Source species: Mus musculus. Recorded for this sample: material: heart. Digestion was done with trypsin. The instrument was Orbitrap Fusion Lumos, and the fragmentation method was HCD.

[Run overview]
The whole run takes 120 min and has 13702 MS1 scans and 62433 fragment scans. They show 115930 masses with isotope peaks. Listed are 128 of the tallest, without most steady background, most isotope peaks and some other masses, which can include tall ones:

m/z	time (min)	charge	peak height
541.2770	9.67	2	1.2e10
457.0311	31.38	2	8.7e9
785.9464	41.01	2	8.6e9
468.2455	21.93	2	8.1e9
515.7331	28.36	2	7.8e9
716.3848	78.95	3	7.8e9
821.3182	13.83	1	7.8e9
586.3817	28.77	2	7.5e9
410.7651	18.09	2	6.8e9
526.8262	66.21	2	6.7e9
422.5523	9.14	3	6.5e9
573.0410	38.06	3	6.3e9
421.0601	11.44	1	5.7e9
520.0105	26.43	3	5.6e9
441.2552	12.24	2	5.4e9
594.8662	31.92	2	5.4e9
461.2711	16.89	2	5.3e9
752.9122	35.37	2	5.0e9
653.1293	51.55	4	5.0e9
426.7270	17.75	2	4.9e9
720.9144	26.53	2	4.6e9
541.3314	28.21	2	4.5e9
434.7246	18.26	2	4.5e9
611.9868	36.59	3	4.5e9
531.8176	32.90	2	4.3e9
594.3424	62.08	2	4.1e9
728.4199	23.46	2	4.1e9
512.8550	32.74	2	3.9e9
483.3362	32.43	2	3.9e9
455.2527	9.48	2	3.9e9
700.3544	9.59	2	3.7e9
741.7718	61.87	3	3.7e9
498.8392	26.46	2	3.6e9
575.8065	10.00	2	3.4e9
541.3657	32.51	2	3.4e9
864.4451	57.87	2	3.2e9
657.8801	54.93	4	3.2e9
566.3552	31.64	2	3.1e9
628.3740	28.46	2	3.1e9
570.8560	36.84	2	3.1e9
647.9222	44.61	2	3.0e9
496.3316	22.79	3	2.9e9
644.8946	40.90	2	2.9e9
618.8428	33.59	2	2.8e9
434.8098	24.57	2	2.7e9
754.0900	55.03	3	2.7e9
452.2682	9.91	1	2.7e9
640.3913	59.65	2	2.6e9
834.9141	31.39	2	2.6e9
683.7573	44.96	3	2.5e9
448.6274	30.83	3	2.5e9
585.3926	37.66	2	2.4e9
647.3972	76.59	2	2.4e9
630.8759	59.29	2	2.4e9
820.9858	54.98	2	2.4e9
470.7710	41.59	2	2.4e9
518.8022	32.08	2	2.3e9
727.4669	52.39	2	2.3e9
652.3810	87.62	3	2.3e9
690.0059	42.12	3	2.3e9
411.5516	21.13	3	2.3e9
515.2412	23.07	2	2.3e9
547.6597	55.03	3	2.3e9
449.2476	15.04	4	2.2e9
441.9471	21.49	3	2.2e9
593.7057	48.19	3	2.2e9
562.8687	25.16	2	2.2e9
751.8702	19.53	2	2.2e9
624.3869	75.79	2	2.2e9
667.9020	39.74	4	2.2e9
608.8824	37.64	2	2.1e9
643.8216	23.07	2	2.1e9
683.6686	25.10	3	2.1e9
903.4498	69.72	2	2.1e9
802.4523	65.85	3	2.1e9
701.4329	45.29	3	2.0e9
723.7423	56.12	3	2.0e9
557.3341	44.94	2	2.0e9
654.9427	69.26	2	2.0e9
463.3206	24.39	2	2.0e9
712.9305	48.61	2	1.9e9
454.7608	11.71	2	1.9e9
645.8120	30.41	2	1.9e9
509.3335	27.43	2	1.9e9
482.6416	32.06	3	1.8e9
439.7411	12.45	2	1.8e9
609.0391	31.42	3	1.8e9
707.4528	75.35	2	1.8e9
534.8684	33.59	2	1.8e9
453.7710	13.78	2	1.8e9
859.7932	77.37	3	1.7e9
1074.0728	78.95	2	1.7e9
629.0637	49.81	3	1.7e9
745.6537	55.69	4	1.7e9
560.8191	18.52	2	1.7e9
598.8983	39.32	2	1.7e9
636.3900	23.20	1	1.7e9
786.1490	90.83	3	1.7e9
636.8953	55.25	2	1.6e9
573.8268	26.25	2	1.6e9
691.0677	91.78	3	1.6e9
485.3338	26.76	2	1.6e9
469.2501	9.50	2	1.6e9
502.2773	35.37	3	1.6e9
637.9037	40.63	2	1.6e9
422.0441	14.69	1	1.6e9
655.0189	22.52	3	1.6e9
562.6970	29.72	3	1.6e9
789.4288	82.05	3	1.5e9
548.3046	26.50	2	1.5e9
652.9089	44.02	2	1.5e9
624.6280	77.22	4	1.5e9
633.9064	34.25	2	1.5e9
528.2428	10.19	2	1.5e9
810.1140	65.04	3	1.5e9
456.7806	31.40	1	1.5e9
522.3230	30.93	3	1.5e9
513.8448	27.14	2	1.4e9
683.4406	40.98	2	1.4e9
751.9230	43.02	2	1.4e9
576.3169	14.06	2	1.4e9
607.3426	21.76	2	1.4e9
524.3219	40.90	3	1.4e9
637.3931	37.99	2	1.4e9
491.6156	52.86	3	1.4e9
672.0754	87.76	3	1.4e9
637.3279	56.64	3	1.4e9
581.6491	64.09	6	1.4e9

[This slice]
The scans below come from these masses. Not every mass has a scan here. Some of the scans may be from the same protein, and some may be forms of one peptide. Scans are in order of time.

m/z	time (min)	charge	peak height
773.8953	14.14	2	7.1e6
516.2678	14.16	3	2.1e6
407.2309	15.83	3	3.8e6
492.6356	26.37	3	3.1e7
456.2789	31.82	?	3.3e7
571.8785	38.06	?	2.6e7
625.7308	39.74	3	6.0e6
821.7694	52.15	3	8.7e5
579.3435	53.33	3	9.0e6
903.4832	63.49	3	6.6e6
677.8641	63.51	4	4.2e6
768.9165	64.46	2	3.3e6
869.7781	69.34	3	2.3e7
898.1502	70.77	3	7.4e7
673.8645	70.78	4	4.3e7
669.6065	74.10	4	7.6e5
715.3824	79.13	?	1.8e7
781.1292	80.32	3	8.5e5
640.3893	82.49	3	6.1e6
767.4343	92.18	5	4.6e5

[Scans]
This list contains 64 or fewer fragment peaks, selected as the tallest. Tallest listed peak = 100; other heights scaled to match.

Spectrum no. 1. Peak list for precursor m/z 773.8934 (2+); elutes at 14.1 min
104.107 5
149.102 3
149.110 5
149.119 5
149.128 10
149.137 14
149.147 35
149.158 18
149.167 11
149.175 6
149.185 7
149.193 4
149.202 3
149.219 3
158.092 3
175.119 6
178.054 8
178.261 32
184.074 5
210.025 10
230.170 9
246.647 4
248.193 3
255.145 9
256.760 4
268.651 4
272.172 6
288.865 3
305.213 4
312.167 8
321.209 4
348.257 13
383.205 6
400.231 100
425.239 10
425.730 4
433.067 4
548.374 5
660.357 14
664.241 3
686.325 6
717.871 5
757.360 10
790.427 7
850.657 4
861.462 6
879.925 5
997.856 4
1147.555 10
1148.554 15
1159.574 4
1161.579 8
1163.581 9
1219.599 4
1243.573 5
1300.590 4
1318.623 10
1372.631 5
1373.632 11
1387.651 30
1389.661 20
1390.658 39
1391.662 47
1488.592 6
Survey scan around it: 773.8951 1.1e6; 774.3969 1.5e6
Best candidate: [Acetyl]-ADK[TMTpro]EAGGGDAGPR [good]
From: Heat shock 70 kDa protein 12A (Hspa12a, Q8K0U4)
Assignments:
158.092 → y1-NH3
175.119 → y1
255.145 → y2-NH3
272.172 → y2
305.213 → cleaved tag
312.167 → y3-NH3
383.205 → y4-NH3
400.231 → y4
686.325 → y8
757.360 → y9
790.427 → b4
861.462 → b5
1147.555 → b9

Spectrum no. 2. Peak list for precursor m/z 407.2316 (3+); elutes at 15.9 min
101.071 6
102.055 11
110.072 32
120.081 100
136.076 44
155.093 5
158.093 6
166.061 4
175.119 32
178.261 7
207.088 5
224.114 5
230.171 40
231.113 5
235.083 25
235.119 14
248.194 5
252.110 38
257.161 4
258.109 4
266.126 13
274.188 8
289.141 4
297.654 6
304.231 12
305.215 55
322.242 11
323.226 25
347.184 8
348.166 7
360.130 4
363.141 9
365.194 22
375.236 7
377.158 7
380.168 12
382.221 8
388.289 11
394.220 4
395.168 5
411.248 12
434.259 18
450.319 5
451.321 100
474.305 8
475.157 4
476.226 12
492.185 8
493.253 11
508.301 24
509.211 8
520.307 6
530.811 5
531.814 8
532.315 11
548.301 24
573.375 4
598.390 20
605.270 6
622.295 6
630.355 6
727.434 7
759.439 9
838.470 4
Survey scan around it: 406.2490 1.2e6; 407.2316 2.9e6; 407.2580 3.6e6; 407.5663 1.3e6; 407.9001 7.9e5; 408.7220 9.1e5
Best candidate: LNHQEFK[TMTpro] [good]
From: Spectrin alpha chain, non-erythrocytic 1 (Sptan1, P16546)
Assignments:
101.071 → immonium Q
102.055 → immonium E
110.072 → immonium H
120.081 → immonium F
305.215 → cleaved tag
347.184 → b3-H2O
348.166 → b3-NH3
365.194 → b3
377.158 → internal HQE-H2O
380.168 → internal NHQ
395.168 → internal HQE
451.321 → y1
476.226 → b4-NH3
493.253 → b4
509.211 → internal NHQE
598.390 → y2
605.270 → b5-NH3
622.295 → b5
727.434 → y3
838.470 → y4-NH3

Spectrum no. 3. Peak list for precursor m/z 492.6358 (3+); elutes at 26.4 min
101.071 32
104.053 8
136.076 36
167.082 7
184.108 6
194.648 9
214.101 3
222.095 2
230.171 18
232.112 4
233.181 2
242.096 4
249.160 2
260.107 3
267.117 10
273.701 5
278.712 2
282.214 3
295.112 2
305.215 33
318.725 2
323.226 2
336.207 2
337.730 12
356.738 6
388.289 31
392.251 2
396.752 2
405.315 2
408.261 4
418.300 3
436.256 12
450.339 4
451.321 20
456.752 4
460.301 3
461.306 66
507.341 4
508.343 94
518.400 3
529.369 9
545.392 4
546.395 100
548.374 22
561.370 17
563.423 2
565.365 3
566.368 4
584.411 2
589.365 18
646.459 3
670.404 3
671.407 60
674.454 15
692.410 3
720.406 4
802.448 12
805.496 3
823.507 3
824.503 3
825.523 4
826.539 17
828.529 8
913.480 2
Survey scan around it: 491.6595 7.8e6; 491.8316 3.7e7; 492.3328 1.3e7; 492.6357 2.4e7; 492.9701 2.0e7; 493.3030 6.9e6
Best candidate: LK[TMTpro]QMYGK[TMTpro] [good]
From: ATP synthase peripheral stalk subunit F6, mitochondrial (Atp5pf, P97450)
Assignments:
101.071 → immonium Q
104.053 → immonium M
136.076 → immonium Y
232.112 → internal QM-CO
260.107 → internal QM
267.117 → internal MY-CO
273.701 → b2^2+
295.112 → internal MY
305.215 → cleaved tag
336.207 → y3^2+
337.730 → b3^2+
451.321 → y1
508.343 → y2
518.400 → a2
529.369 → b2-NH3
546.395 → b2
561.370 → internal K[TMTpro]Q
646.459 → a3
671.407 → y3
674.454 → b3
692.410 → internal K[TMTpro]QM
802.448 → y4
805.496 → b4
913.480 → y5-NH3

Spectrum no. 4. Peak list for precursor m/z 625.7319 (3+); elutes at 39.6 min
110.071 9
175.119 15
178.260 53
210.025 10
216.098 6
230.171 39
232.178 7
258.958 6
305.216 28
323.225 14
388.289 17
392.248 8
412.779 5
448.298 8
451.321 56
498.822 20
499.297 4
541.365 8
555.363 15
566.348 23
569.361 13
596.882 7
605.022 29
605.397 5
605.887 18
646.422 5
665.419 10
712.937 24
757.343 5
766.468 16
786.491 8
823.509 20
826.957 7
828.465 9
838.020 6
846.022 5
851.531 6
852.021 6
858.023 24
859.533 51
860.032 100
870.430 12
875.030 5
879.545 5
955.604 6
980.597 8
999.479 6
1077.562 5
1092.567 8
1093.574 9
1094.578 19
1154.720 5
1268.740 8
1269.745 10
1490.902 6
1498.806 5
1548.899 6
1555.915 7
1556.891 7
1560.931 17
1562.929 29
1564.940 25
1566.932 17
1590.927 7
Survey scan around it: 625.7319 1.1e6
Best candidate: [TMTpro]-SK[TMTpro]ATLTVDK[TMTpro] [firm]
From: Ig heavy chain V region 1-72 (Ighv1-72, P06328) (or a close relative)
Assignments:
305.216 → cleaved tag
392.248 → b1
412.779 → b2^2+
448.298 → b3^2+
451.321 → y1
498.822 → b4^2+
555.363 → b5^2+
566.348 → y2
596.882 → b6-H2O^2+
605.397 → internal K[TMTpro]AT
605.887 → b6^2+
646.422 → b7-H2O^2+
665.419 → y3
712.937 → b8^2+
766.468 → y4
879.545 → y5
980.597 → y6

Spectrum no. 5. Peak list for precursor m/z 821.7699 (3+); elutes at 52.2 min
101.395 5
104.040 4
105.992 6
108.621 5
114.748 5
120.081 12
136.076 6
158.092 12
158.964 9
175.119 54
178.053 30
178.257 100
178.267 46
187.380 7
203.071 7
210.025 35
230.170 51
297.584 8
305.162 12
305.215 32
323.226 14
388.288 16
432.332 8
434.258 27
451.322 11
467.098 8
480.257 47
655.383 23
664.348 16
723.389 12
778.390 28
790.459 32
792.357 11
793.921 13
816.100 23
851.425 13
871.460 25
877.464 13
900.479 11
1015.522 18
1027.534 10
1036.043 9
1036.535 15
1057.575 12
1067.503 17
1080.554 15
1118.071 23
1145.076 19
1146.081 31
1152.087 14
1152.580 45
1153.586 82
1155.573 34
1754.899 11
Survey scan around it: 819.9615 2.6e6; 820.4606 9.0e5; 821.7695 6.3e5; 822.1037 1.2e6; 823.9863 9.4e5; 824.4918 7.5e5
Best candidate: [TMTpro]-ETENVK[TMTpro]SSEEIESAFR [firm]
From: Spectrin alpha chain, non-erythrocytic 1 (Sptan1, P16546)
Assignments:
120.081 → immonium F
158.092 → y1-NH3
175.119 → y1
305.162 → y2-NH3
305.215 → cleaved tag
434.258 → b1
480.257 → y4
655.383 → b6^2+
664.348 → b3
778.390 → b4
793.921 → y11^2+
816.100 → p-NH3^3+
851.425 → y7
871.460 → b10^2+
877.464 → b5
900.479 → y13^2+
1015.522 → y15^2+
1027.534 → b13-NH3^2+
1036.043 → b13^2+
1067.503 → y9

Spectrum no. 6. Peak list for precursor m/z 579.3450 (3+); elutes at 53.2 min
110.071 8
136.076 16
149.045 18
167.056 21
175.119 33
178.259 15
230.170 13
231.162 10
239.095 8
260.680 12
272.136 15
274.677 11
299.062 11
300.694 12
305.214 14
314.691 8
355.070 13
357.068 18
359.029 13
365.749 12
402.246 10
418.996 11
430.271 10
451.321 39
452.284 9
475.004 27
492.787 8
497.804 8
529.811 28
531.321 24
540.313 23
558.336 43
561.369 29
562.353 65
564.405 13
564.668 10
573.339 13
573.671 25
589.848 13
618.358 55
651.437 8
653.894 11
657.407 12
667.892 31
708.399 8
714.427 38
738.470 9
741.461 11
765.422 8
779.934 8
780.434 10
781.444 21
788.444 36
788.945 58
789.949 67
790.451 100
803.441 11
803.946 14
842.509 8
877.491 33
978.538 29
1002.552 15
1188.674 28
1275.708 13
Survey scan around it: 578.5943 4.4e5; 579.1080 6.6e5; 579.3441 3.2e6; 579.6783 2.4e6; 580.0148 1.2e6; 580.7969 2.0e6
Best candidate: [TMTpro]-RSPLTYGVGVLNR [firm]
From: Heat shock 70 kDa protein 12A (Hspa12a, Q8K0U4) (or a close relative)
Assignments:
136.076 → immonium Y
175.119 → y1
231.162 → b1^2+
272.136 → y2-NH3
274.677 → b2^2+
305.214 → cleaved tag
314.691 → b3-NH3^2+
402.246 → y3
430.271 → b5^2+
531.321 → b2-NH3
540.313 → b7^2+
558.336 → y5
573.339 → p-H2O^3+
573.671 → p-NH3^3+
589.848 → b8^2+
618.358 → b9^2+
657.407 → y6
667.892 → b10^2+
714.427 → y7
741.461 → b4-NH3
842.509 → b5-NH3
877.491 → y8
978.538 → y9
1188.674 → y11
1275.708 → y12

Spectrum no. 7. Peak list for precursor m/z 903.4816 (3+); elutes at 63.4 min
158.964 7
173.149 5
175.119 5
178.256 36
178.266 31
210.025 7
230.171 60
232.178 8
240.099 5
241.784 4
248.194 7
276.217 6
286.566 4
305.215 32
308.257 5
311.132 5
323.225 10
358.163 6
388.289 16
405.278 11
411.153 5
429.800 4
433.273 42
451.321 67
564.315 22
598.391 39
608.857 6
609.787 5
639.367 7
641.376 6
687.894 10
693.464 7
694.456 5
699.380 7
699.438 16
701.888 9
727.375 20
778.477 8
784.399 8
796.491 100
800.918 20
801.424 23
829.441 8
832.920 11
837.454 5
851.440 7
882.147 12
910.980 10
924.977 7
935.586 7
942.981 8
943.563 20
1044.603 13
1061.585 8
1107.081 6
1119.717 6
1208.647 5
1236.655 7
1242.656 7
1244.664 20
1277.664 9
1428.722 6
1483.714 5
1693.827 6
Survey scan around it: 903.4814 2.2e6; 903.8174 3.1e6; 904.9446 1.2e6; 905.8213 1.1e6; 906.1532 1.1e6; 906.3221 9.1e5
Best candidate: [TMTpro]-QMYGK[TMTpro]GEM[Oxidation]DTFPTFK[TMTpro] [firm]
From: ATP synthase peripheral stalk subunit F6, mitochondrial (Atp5pf, P97450)
Assignments:
305.215 → cleaved tag
405.278 → a1
433.273 → b1
451.321 → y1
564.315 → b2
598.391 → y2
608.857 → b5^2+
699.380 → a3
699.438 → y3
701.888 → b7^2+
727.375 → b3
778.477 → y4-H2O
784.399 → b4
796.491 → y4
832.920 → b9^2+
882.147 → p-CH4SO^3+
943.563 → y5
1044.603 → y6

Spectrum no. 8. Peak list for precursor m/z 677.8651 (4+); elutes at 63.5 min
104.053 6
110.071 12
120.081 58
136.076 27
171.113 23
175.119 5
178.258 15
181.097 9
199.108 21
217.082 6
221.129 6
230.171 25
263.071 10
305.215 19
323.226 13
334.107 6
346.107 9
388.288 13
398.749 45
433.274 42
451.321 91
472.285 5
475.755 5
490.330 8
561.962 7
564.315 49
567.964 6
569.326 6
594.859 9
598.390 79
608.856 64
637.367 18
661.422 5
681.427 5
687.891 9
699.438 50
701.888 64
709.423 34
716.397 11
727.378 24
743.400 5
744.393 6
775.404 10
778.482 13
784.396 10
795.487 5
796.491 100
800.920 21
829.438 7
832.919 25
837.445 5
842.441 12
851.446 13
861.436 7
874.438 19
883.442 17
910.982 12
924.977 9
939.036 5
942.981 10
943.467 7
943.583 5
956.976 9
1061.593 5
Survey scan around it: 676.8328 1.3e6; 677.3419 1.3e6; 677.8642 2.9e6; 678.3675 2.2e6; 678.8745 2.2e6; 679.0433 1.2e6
Same neutral mass as scan 7, in a different charge state and at about the same time. Shared peaks include scan 7's b4, b5^2+, b7^2+, b9^2+, y1, y2, y3 and y4.
Best candidate: [TMTpro]-QMYGK[TMTpro]GEM[Oxidation]DTFPTFK[TMTpro] [firm]
From: ATP synthase peripheral stalk subunit F6, mitochondrial (Atp5pf, P97450)
Assignments:
104.053 → immonium M
120.081 → immonium F
136.076 → immonium Y
171.113 → internal PT-CO
181.097 → internal PT-H2O
199.108 → internal PT
217.082 → internal DT
263.071 → internal M[Oxidation]D
305.215 → cleaved tag
334.107 → internal GEM[Oxidation]
398.749 → y4^2+
433.274 → b1
451.321 → y1
472.285 → y5^2+
490.330 → internal GK[TMTpro]
564.315 → b2
598.390 → y2
608.856 → b5^2+
637.367 → b6^2+
681.427 → y3-H2O
699.438 → y3
701.888 → b7^2+
727.378 → b3
775.404 → b8^2+
778.482 → y4-H2O
784.396 → b4
796.491 → y4
832.919 → b9^2+
874.438 → b10-H2O^2+
883.442 → b10^2+
956.976 → b11^2+

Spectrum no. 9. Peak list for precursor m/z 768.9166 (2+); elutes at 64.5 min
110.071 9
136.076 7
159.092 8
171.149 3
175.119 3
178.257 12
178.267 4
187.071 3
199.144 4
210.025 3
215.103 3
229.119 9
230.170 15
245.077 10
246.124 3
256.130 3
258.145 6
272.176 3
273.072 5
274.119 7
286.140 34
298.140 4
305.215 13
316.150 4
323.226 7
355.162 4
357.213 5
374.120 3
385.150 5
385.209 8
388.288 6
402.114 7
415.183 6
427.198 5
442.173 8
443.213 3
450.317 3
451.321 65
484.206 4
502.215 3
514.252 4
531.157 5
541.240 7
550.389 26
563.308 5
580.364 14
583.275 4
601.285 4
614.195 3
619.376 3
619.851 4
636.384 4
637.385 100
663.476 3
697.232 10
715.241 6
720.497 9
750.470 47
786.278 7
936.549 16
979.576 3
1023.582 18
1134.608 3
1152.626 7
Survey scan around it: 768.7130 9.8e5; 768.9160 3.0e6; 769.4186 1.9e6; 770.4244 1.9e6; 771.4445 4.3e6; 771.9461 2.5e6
Best candidate: ADVVESWIGEK[TMTpro] [firm]
From: Spectrin alpha chain, non-erythrocytic 1 (Sptan1, P16546) (or a close relative)
Assignments:
159.092 → immonium W
171.149 → internal VV-CO
187.071 → b2
199.144 → internal VV
215.103 → internal DV
229.119 → internal VE
246.124 → internal SW-CO
258.145 → a3
274.119 → internal SW
286.140 → b3
298.140 → internal VES-H2O
305.215 → cleaved tag
316.150 → internal VES
357.213 → a4
385.209 → b4
443.213 → internal DVVE
451.321 → y1
514.252 → b5
580.364 → y2
583.275 → b6-H2O
601.285 → b6
619.376 → y3-H2O
637.385 → y3
750.470 → y4
936.549 → y5
1023.582 → y6
1134.608 → y7-H2O
1152.626 → y7

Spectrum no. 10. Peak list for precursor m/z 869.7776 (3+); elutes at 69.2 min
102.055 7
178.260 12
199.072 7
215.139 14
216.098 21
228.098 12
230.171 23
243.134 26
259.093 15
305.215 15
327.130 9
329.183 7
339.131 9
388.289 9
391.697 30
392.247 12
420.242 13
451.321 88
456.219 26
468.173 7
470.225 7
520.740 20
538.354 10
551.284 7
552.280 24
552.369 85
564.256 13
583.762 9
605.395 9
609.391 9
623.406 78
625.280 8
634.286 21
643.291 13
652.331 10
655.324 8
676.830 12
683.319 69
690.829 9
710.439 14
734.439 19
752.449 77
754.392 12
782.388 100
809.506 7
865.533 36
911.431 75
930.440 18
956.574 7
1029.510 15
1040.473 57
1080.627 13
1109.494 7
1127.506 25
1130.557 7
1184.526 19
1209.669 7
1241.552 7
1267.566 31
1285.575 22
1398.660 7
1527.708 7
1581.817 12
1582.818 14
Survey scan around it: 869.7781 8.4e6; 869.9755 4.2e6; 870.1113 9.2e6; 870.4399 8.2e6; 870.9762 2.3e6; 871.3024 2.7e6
Best candidate: [TMTpro]-SC[Carbamidomethyl]MVEESGTLESQLEATK[TMTpro] [firm]
From: Spectrin alpha chain, non-erythrocytic 1 (Sptan1, P16546)
Assignments:
102.055 → immonium E
215.139 → internal TL
216.098 → internal SQ
243.134 → internal LE
259.093 → internal EE
305.215 → cleaved tag
329.183 → internal SQL
392.247 → b1
451.321 → y1
552.280 → b2
552.369 → y2
605.395 → y3-H2O
623.406 → y3
655.324 → a3
683.319 → b3
734.439 → y4-H2O
752.449 → y4
754.392 → a4
782.388 → b4
865.533 → y5
911.431 → b5
1040.473 → b6
1080.627 → y7
1109.494 → b7-H2O
1127.506 → b7
1184.526 → b8
1209.669 → y8
1267.566 → b9-H2O
1285.575 → b9
1398.660 → b10
1527.708 → b11
Likely co-fragmented peptide: [TMTpro]-DMTMFVTASK[TMTpro] (2+, m/z 869.97): y2 538.354, b2 551.284, y3 609.391, b3 652.331, y4 710.439, y5 809.506, b5 930.440, y6 956.574, b6 1029.510, b7 1130.557

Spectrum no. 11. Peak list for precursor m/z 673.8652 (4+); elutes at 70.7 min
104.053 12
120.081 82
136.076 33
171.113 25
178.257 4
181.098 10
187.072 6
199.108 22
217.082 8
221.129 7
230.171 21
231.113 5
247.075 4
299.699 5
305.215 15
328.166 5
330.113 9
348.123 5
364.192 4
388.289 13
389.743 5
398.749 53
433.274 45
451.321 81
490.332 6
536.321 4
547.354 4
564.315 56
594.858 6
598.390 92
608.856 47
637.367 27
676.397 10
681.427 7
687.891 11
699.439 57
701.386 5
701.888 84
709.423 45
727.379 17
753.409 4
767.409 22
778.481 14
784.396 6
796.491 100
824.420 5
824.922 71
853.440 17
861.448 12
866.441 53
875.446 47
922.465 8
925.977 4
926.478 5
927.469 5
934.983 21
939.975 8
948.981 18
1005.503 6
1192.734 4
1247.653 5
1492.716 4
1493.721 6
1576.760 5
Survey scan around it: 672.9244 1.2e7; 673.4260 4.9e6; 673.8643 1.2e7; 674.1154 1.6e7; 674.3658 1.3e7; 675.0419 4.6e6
Against scan 7, this peptide measures about 15.99 Da lighter. Recurring here: scan 7's b3, b4, b5^2+, b7^2+, y1, y2, y3 and y4. Shifted by that mass, divided by the ion's charge: that scan's b9^2+ to 824.922.
Best candidate: [TMTpro]-QMYGK[TMTpro]GEMDTFPTFK[TMTpro] [firm]
From: ATP synthase peripheral stalk subunit F6, mitochondrial (Atp5pf, P97450)
Assignments:
104.053 → immonium M
120.081 → immonium F
136.076 → immonium Y
171.113 → internal PT-CO
181.098 → internal PT-H2O
187.072 → internal GE
199.108 → internal PT
217.082 → internal DT
247.075 → internal MD
299.699 → y2^2+
305.215 → cleaved tag
330.113 → internal MDT-H2O
348.123 → internal MDT
389.743 → y4-H2O^2+
398.749 → y4^2+
433.274 → b1
451.321 → y1
490.332 → internal GK[TMTpro]
536.321 → a2
547.354 → internal GK[TMTpro]G
564.315 → b2
598.390 → y2
608.856 → b5^2+
637.367 → b6^2+
676.397 → internal GK[TMTpro]GE
681.427 → y3-H2O
699.439 → y3
701.888 → b7^2+
727.379 → b3
767.409 → b8^2+
778.481 → y4-H2O
784.396 → b4
796.491 → y4
824.922 → b9^2+
866.441 → b10-H2O^2+
875.446 → b10^2+
939.975 → b11-H2O^2+
948.981 → b11^2+

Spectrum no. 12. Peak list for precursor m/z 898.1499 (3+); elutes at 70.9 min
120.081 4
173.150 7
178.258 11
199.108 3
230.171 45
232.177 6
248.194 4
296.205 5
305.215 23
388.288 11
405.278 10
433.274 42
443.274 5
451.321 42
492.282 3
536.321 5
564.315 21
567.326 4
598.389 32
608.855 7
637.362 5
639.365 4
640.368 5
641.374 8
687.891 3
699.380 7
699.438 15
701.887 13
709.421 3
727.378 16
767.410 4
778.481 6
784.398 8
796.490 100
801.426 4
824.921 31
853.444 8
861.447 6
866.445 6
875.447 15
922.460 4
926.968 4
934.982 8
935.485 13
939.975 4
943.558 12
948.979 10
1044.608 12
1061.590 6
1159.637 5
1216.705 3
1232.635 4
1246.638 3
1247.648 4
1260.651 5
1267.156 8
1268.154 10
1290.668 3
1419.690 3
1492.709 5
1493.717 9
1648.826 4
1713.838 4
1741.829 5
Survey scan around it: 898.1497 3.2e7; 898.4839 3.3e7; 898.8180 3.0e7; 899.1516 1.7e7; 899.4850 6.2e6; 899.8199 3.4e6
Same neutral mass as scan 11, at another charge and at about the same time. Shared peaks include that scan's b8^2+, b9^2+, b10^2+, b11^2+, y1, y2, y3 and y4.
Best candidate: [TMTpro]-QMYGK[TMTpro]GEMDTFPTFK[TMTpro] [firm]
From: ATP synthase peripheral stalk subunit F6, mitochondrial (Atp5pf, P97450)
Assignments:
120.081 → immonium F
199.108 → internal PT
305.215 → cleaved tag
405.278 → a1
433.274 → b1
451.321 → y1
536.321 → a2
564.315 → b2
598.389 → y2
608.855 → b5^2+
637.362 → b6^2+
699.380 → a3
699.438 → y3
701.887 → b7^2+
727.378 → b3
767.410 → b8^2+
778.481 → y4-H2O
784.398 → b4
796.490 → y4
824.921 → b9^2+
866.445 → b10-H2O^2+
875.447 → b10^2+
939.975 → b11-H2O^2+
943.558 → y5
948.979 → b11^2+
1044.608 → y6
1159.637 → y7
1216.705 → b5
1290.668 → y8
1648.826 → b9

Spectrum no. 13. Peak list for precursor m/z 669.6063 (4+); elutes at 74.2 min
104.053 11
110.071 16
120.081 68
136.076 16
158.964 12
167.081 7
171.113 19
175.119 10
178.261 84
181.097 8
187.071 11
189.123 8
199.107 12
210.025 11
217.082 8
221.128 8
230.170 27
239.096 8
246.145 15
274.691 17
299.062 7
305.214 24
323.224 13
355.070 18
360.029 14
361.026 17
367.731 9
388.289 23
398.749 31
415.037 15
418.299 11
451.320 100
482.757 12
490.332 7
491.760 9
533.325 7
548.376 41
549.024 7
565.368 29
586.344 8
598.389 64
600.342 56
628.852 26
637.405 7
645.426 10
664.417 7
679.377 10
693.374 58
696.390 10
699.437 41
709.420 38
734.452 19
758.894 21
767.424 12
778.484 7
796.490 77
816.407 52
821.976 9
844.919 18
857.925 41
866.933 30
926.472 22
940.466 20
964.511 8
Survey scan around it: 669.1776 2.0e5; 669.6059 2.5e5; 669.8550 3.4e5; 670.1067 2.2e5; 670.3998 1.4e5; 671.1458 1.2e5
Compared with scan 12, the neutral mass is about 17.03 Da lighter. The peaks in common include that scan's y1, y2, y3 and y4. Moved by the same mass, divided by the ion's charge: scan 12's b5^2+ to 600.342, b6^2+ to 628.852, b7^2+ to 693.374, b8^2+ to 758.894, b9^2+ to 816.407.
Best candidate: [TMTpro]-Q[Ammonia-loss]MYGK[TMTpro]GEMDTFPTFK[TMTpro] [fair]
From: ATP synthase peripheral stalk subunit F6, mitochondrial (Atp5pf, P97450), if the peptide is right
Assignments:
104.053 → immonium M
120.081 → immonium F
136.076 → immonium Y
171.113 → internal PT-CO
181.097 → internal PT-H2O
187.071 → internal GE
199.107 → internal PT
217.082 → internal DT
305.214 → cleaved tag
398.749 → y4^2+
451.320 → y1
490.332 → internal GK[TMTpro]
598.389 → y2
600.342 → b5^2+
628.852 → b6^2+
693.374 → b7^2+
699.437 → y3
758.894 → b8^2+
778.484 → y4-H2O
796.490 → y4
816.407 → b9^2+
857.925 → b10-H2O^2+
866.933 → b10^2+
940.466 → b11^2+

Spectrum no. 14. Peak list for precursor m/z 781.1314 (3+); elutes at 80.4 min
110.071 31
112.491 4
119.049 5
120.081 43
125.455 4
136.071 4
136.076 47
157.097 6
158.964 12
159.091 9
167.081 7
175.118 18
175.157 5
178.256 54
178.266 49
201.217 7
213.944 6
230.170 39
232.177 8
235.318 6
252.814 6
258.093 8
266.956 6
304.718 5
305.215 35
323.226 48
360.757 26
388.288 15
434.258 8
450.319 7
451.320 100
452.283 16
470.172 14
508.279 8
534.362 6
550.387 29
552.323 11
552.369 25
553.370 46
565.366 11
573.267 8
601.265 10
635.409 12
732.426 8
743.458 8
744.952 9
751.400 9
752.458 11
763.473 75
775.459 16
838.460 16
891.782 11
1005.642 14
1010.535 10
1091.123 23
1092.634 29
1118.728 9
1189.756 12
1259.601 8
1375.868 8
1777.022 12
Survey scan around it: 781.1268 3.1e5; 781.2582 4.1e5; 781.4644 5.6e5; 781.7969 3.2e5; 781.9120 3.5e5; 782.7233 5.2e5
Best candidate: [TMTpro]-FISADQSVALGELVK[TMTpro]R [firm]
From: Heat shock 70 kDa protein 12A (Hspa12a, Q8K0U4)
Assignments:
120.081 → immonium F
175.118 → y1
305.215 → cleaved tag
452.283 → b1
565.366 → b2
743.458 → y11-H2O^2+
752.458 → y11^2+
775.459 → p-NH3^3+
838.460 → b5
1005.642 → y6
1118.728 → y7
1189.756 → y8
1375.868 → y10
1777.022 → y14

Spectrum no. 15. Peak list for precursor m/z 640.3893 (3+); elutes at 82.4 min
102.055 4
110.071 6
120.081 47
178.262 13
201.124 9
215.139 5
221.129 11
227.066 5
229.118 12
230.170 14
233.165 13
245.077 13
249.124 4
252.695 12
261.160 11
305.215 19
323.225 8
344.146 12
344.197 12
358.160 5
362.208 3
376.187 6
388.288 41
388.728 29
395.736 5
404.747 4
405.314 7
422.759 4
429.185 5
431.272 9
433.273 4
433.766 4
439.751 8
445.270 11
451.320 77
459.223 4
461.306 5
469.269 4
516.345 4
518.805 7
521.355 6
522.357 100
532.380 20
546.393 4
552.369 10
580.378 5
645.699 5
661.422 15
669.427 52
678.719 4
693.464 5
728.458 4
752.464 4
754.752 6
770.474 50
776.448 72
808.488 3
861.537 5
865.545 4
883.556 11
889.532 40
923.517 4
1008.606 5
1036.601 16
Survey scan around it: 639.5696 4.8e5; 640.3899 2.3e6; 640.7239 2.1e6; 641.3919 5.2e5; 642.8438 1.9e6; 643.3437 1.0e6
Best candidate: K[TMTpro]VEDLFLTFAK[TMTpro] [firm]
From: Spectrin alpha chain, non-erythrocytic 1 (Sptan1, P16546)
Assignments:
102.055 → immonium E
120.081 → immonium F
201.124 → internal VE-CO
215.139 → internal LT
221.129 → internal TF-CO
227.066 → internal ED-H2O
229.118 → internal VE
233.165 → internal LF-CO
245.077 → internal ED
249.124 → internal TF
261.160 → internal LF
305.215 → cleaved tag
344.146 → internal VED
344.197 → internal FLT-H2O
358.160 → internal EDL
362.208 → internal FLT
376.187 → internal DLF
388.728 → b4^2+
405.314 → a1
433.273 → y5-H2O^2+
433.766 → y5-NH3^2+
445.270 → b5^2+
451.320 → y1
518.805 → b6^2+
522.357 → y2
532.380 → b2
661.422 → b3
669.427 → y3
752.464 → y4-H2O
770.474 → y4
776.448 → b4
861.537 → a5
865.545 → y5-H2O
883.556 → y5
889.532 → b5
1008.606 → a6
1036.601 → b6

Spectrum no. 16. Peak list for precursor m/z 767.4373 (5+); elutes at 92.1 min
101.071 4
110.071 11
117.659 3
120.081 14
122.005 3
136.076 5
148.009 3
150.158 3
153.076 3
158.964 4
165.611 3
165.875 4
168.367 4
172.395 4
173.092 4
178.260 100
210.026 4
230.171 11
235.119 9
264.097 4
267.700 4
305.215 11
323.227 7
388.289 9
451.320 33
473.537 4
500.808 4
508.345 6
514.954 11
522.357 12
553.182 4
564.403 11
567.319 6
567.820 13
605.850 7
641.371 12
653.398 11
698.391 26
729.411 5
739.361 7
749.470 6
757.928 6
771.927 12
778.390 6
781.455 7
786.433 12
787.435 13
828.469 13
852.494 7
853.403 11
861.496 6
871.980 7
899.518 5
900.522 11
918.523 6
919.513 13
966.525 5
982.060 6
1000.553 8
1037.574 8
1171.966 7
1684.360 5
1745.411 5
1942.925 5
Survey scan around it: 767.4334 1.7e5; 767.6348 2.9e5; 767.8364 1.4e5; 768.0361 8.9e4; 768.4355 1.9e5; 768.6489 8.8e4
Best candidate: [TMTpro]-TEQDK[TMTpro]ANFLSQQLEEIK[TMTpro]HQMAK[TMTpro] [firm]
From: Filamin-A-interacting protein 1 (Filip1, Q9CS72)
Assignments:
101.071 → immonium Q
110.071 → immonium H
120.081 → immonium F
305.215 → cleaved tag
451.320 → y1
522.357 → y2
605.850 → b5^2+
641.371 → b6^2+
653.398 → y3
698.391 → b7^2+
771.927 → b8^2+
778.390 → b4
781.455 → y4
828.469 → b9^2+
852.494 → y9-H2O^2+
861.496 → y9^2+
871.980 → b10^2+
918.523 → y5
982.060 → y11^2+
1037.574 → y12-NH3^2+

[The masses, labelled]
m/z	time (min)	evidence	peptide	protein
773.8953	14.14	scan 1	[Acetyl]-ADK[TMTpro]EAGGGDAGPR	Hspa12a
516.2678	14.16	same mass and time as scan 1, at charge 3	[Acetyl]-ADK[TMTpro]EAGGGDAGPR	Hspa12a
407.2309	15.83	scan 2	LNHQEFK[TMTpro]	Sptan1
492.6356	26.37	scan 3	LK[TMTpro]QMYGK[TMTpro]	Atp5pf
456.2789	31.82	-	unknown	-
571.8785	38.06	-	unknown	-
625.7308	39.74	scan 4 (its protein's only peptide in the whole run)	[TMTpro]-SK[TMTpro]ATLTVDK[TMTpro]	Ighv1-72 (or a close relative) (rests on one peptide)
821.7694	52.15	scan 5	[TMTpro]-ETENVK[TMTpro]SSEEIESAFR	Sptan1
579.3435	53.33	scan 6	[TMTpro]-RSPLTYGVGVLNR	Hspa12a (or a close relative)
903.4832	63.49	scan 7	[TMTpro]-QMYGK[TMTpro]GEM[Oxidation]DTFPTFK[TMTpro]	Atp5pf
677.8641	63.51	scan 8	[TMTpro]-QMYGK[TMTpro]GEM[Oxidation]DTFPTFK[TMTpro]	Atp5pf
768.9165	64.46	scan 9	ADVVESWIGEK[TMTpro]	Sptan1 (or a close relative)
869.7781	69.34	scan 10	[TMTpro]-SC[Carbamidomethyl]MVEESGTLESQLEATK[TMTpro]	Sptan1
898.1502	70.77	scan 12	[TMTpro]-QMYGK[TMTpro]GEMDTFPTFK[TMTpro]	Atp5pf
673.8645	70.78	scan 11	[TMTpro]-QMYGK[TMTpro]GEMDTFPTFK[TMTpro]	Atp5pf
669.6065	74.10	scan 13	[TMTpro]-Q[Ammonia-loss]MYGK[TMTpro]GEMDTFPTFK[TMTpro] (uncertain)	Atp5pf, if the peptide is right
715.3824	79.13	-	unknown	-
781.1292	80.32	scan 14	[TMTpro]-FISADQSVALGELVK[TMTpro]R	Hspa12a
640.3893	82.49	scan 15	K[TMTpro]VEDLFLTFAK[TMTpro]	Sptan1
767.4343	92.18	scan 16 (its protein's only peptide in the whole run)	[TMTpro]-TEQDK[TMTpro]ANFLSQQLEEIK[TMTpro]HQMAK[TMTpro]	Filip1 (rests on one peptide)

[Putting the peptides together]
- Scans 1, 6 and 14: 3 peptides of Heat shock 70 kDa protein 12A (Hspa12a, Q8K0U4). These scans cover residues 2-14, 532-544 and 571-586 of its 675 residues. 1 of the peptides could also come from a close relative.
- Scans 2, 5, 9, 10 and 15: 5 peptides of Spectrin alpha chain, non-erythrocytic 1 (Sptan1, P16546). These scans cover residues 1985-1995, 2088-2098, 2232-2249, 2343-2349 and 2399-2414 of its 2472 residues. 1 of the peptides could also come from a close relative.
- Scans 3, 7, 8, 11 and 12: 2 peptides of ATP synthase peripheral stalk subunit F6, mitochondrial (Atp5pf, P97450). These scans cover residues 78-94 of its 108 residues. Scan 13 may belong here too.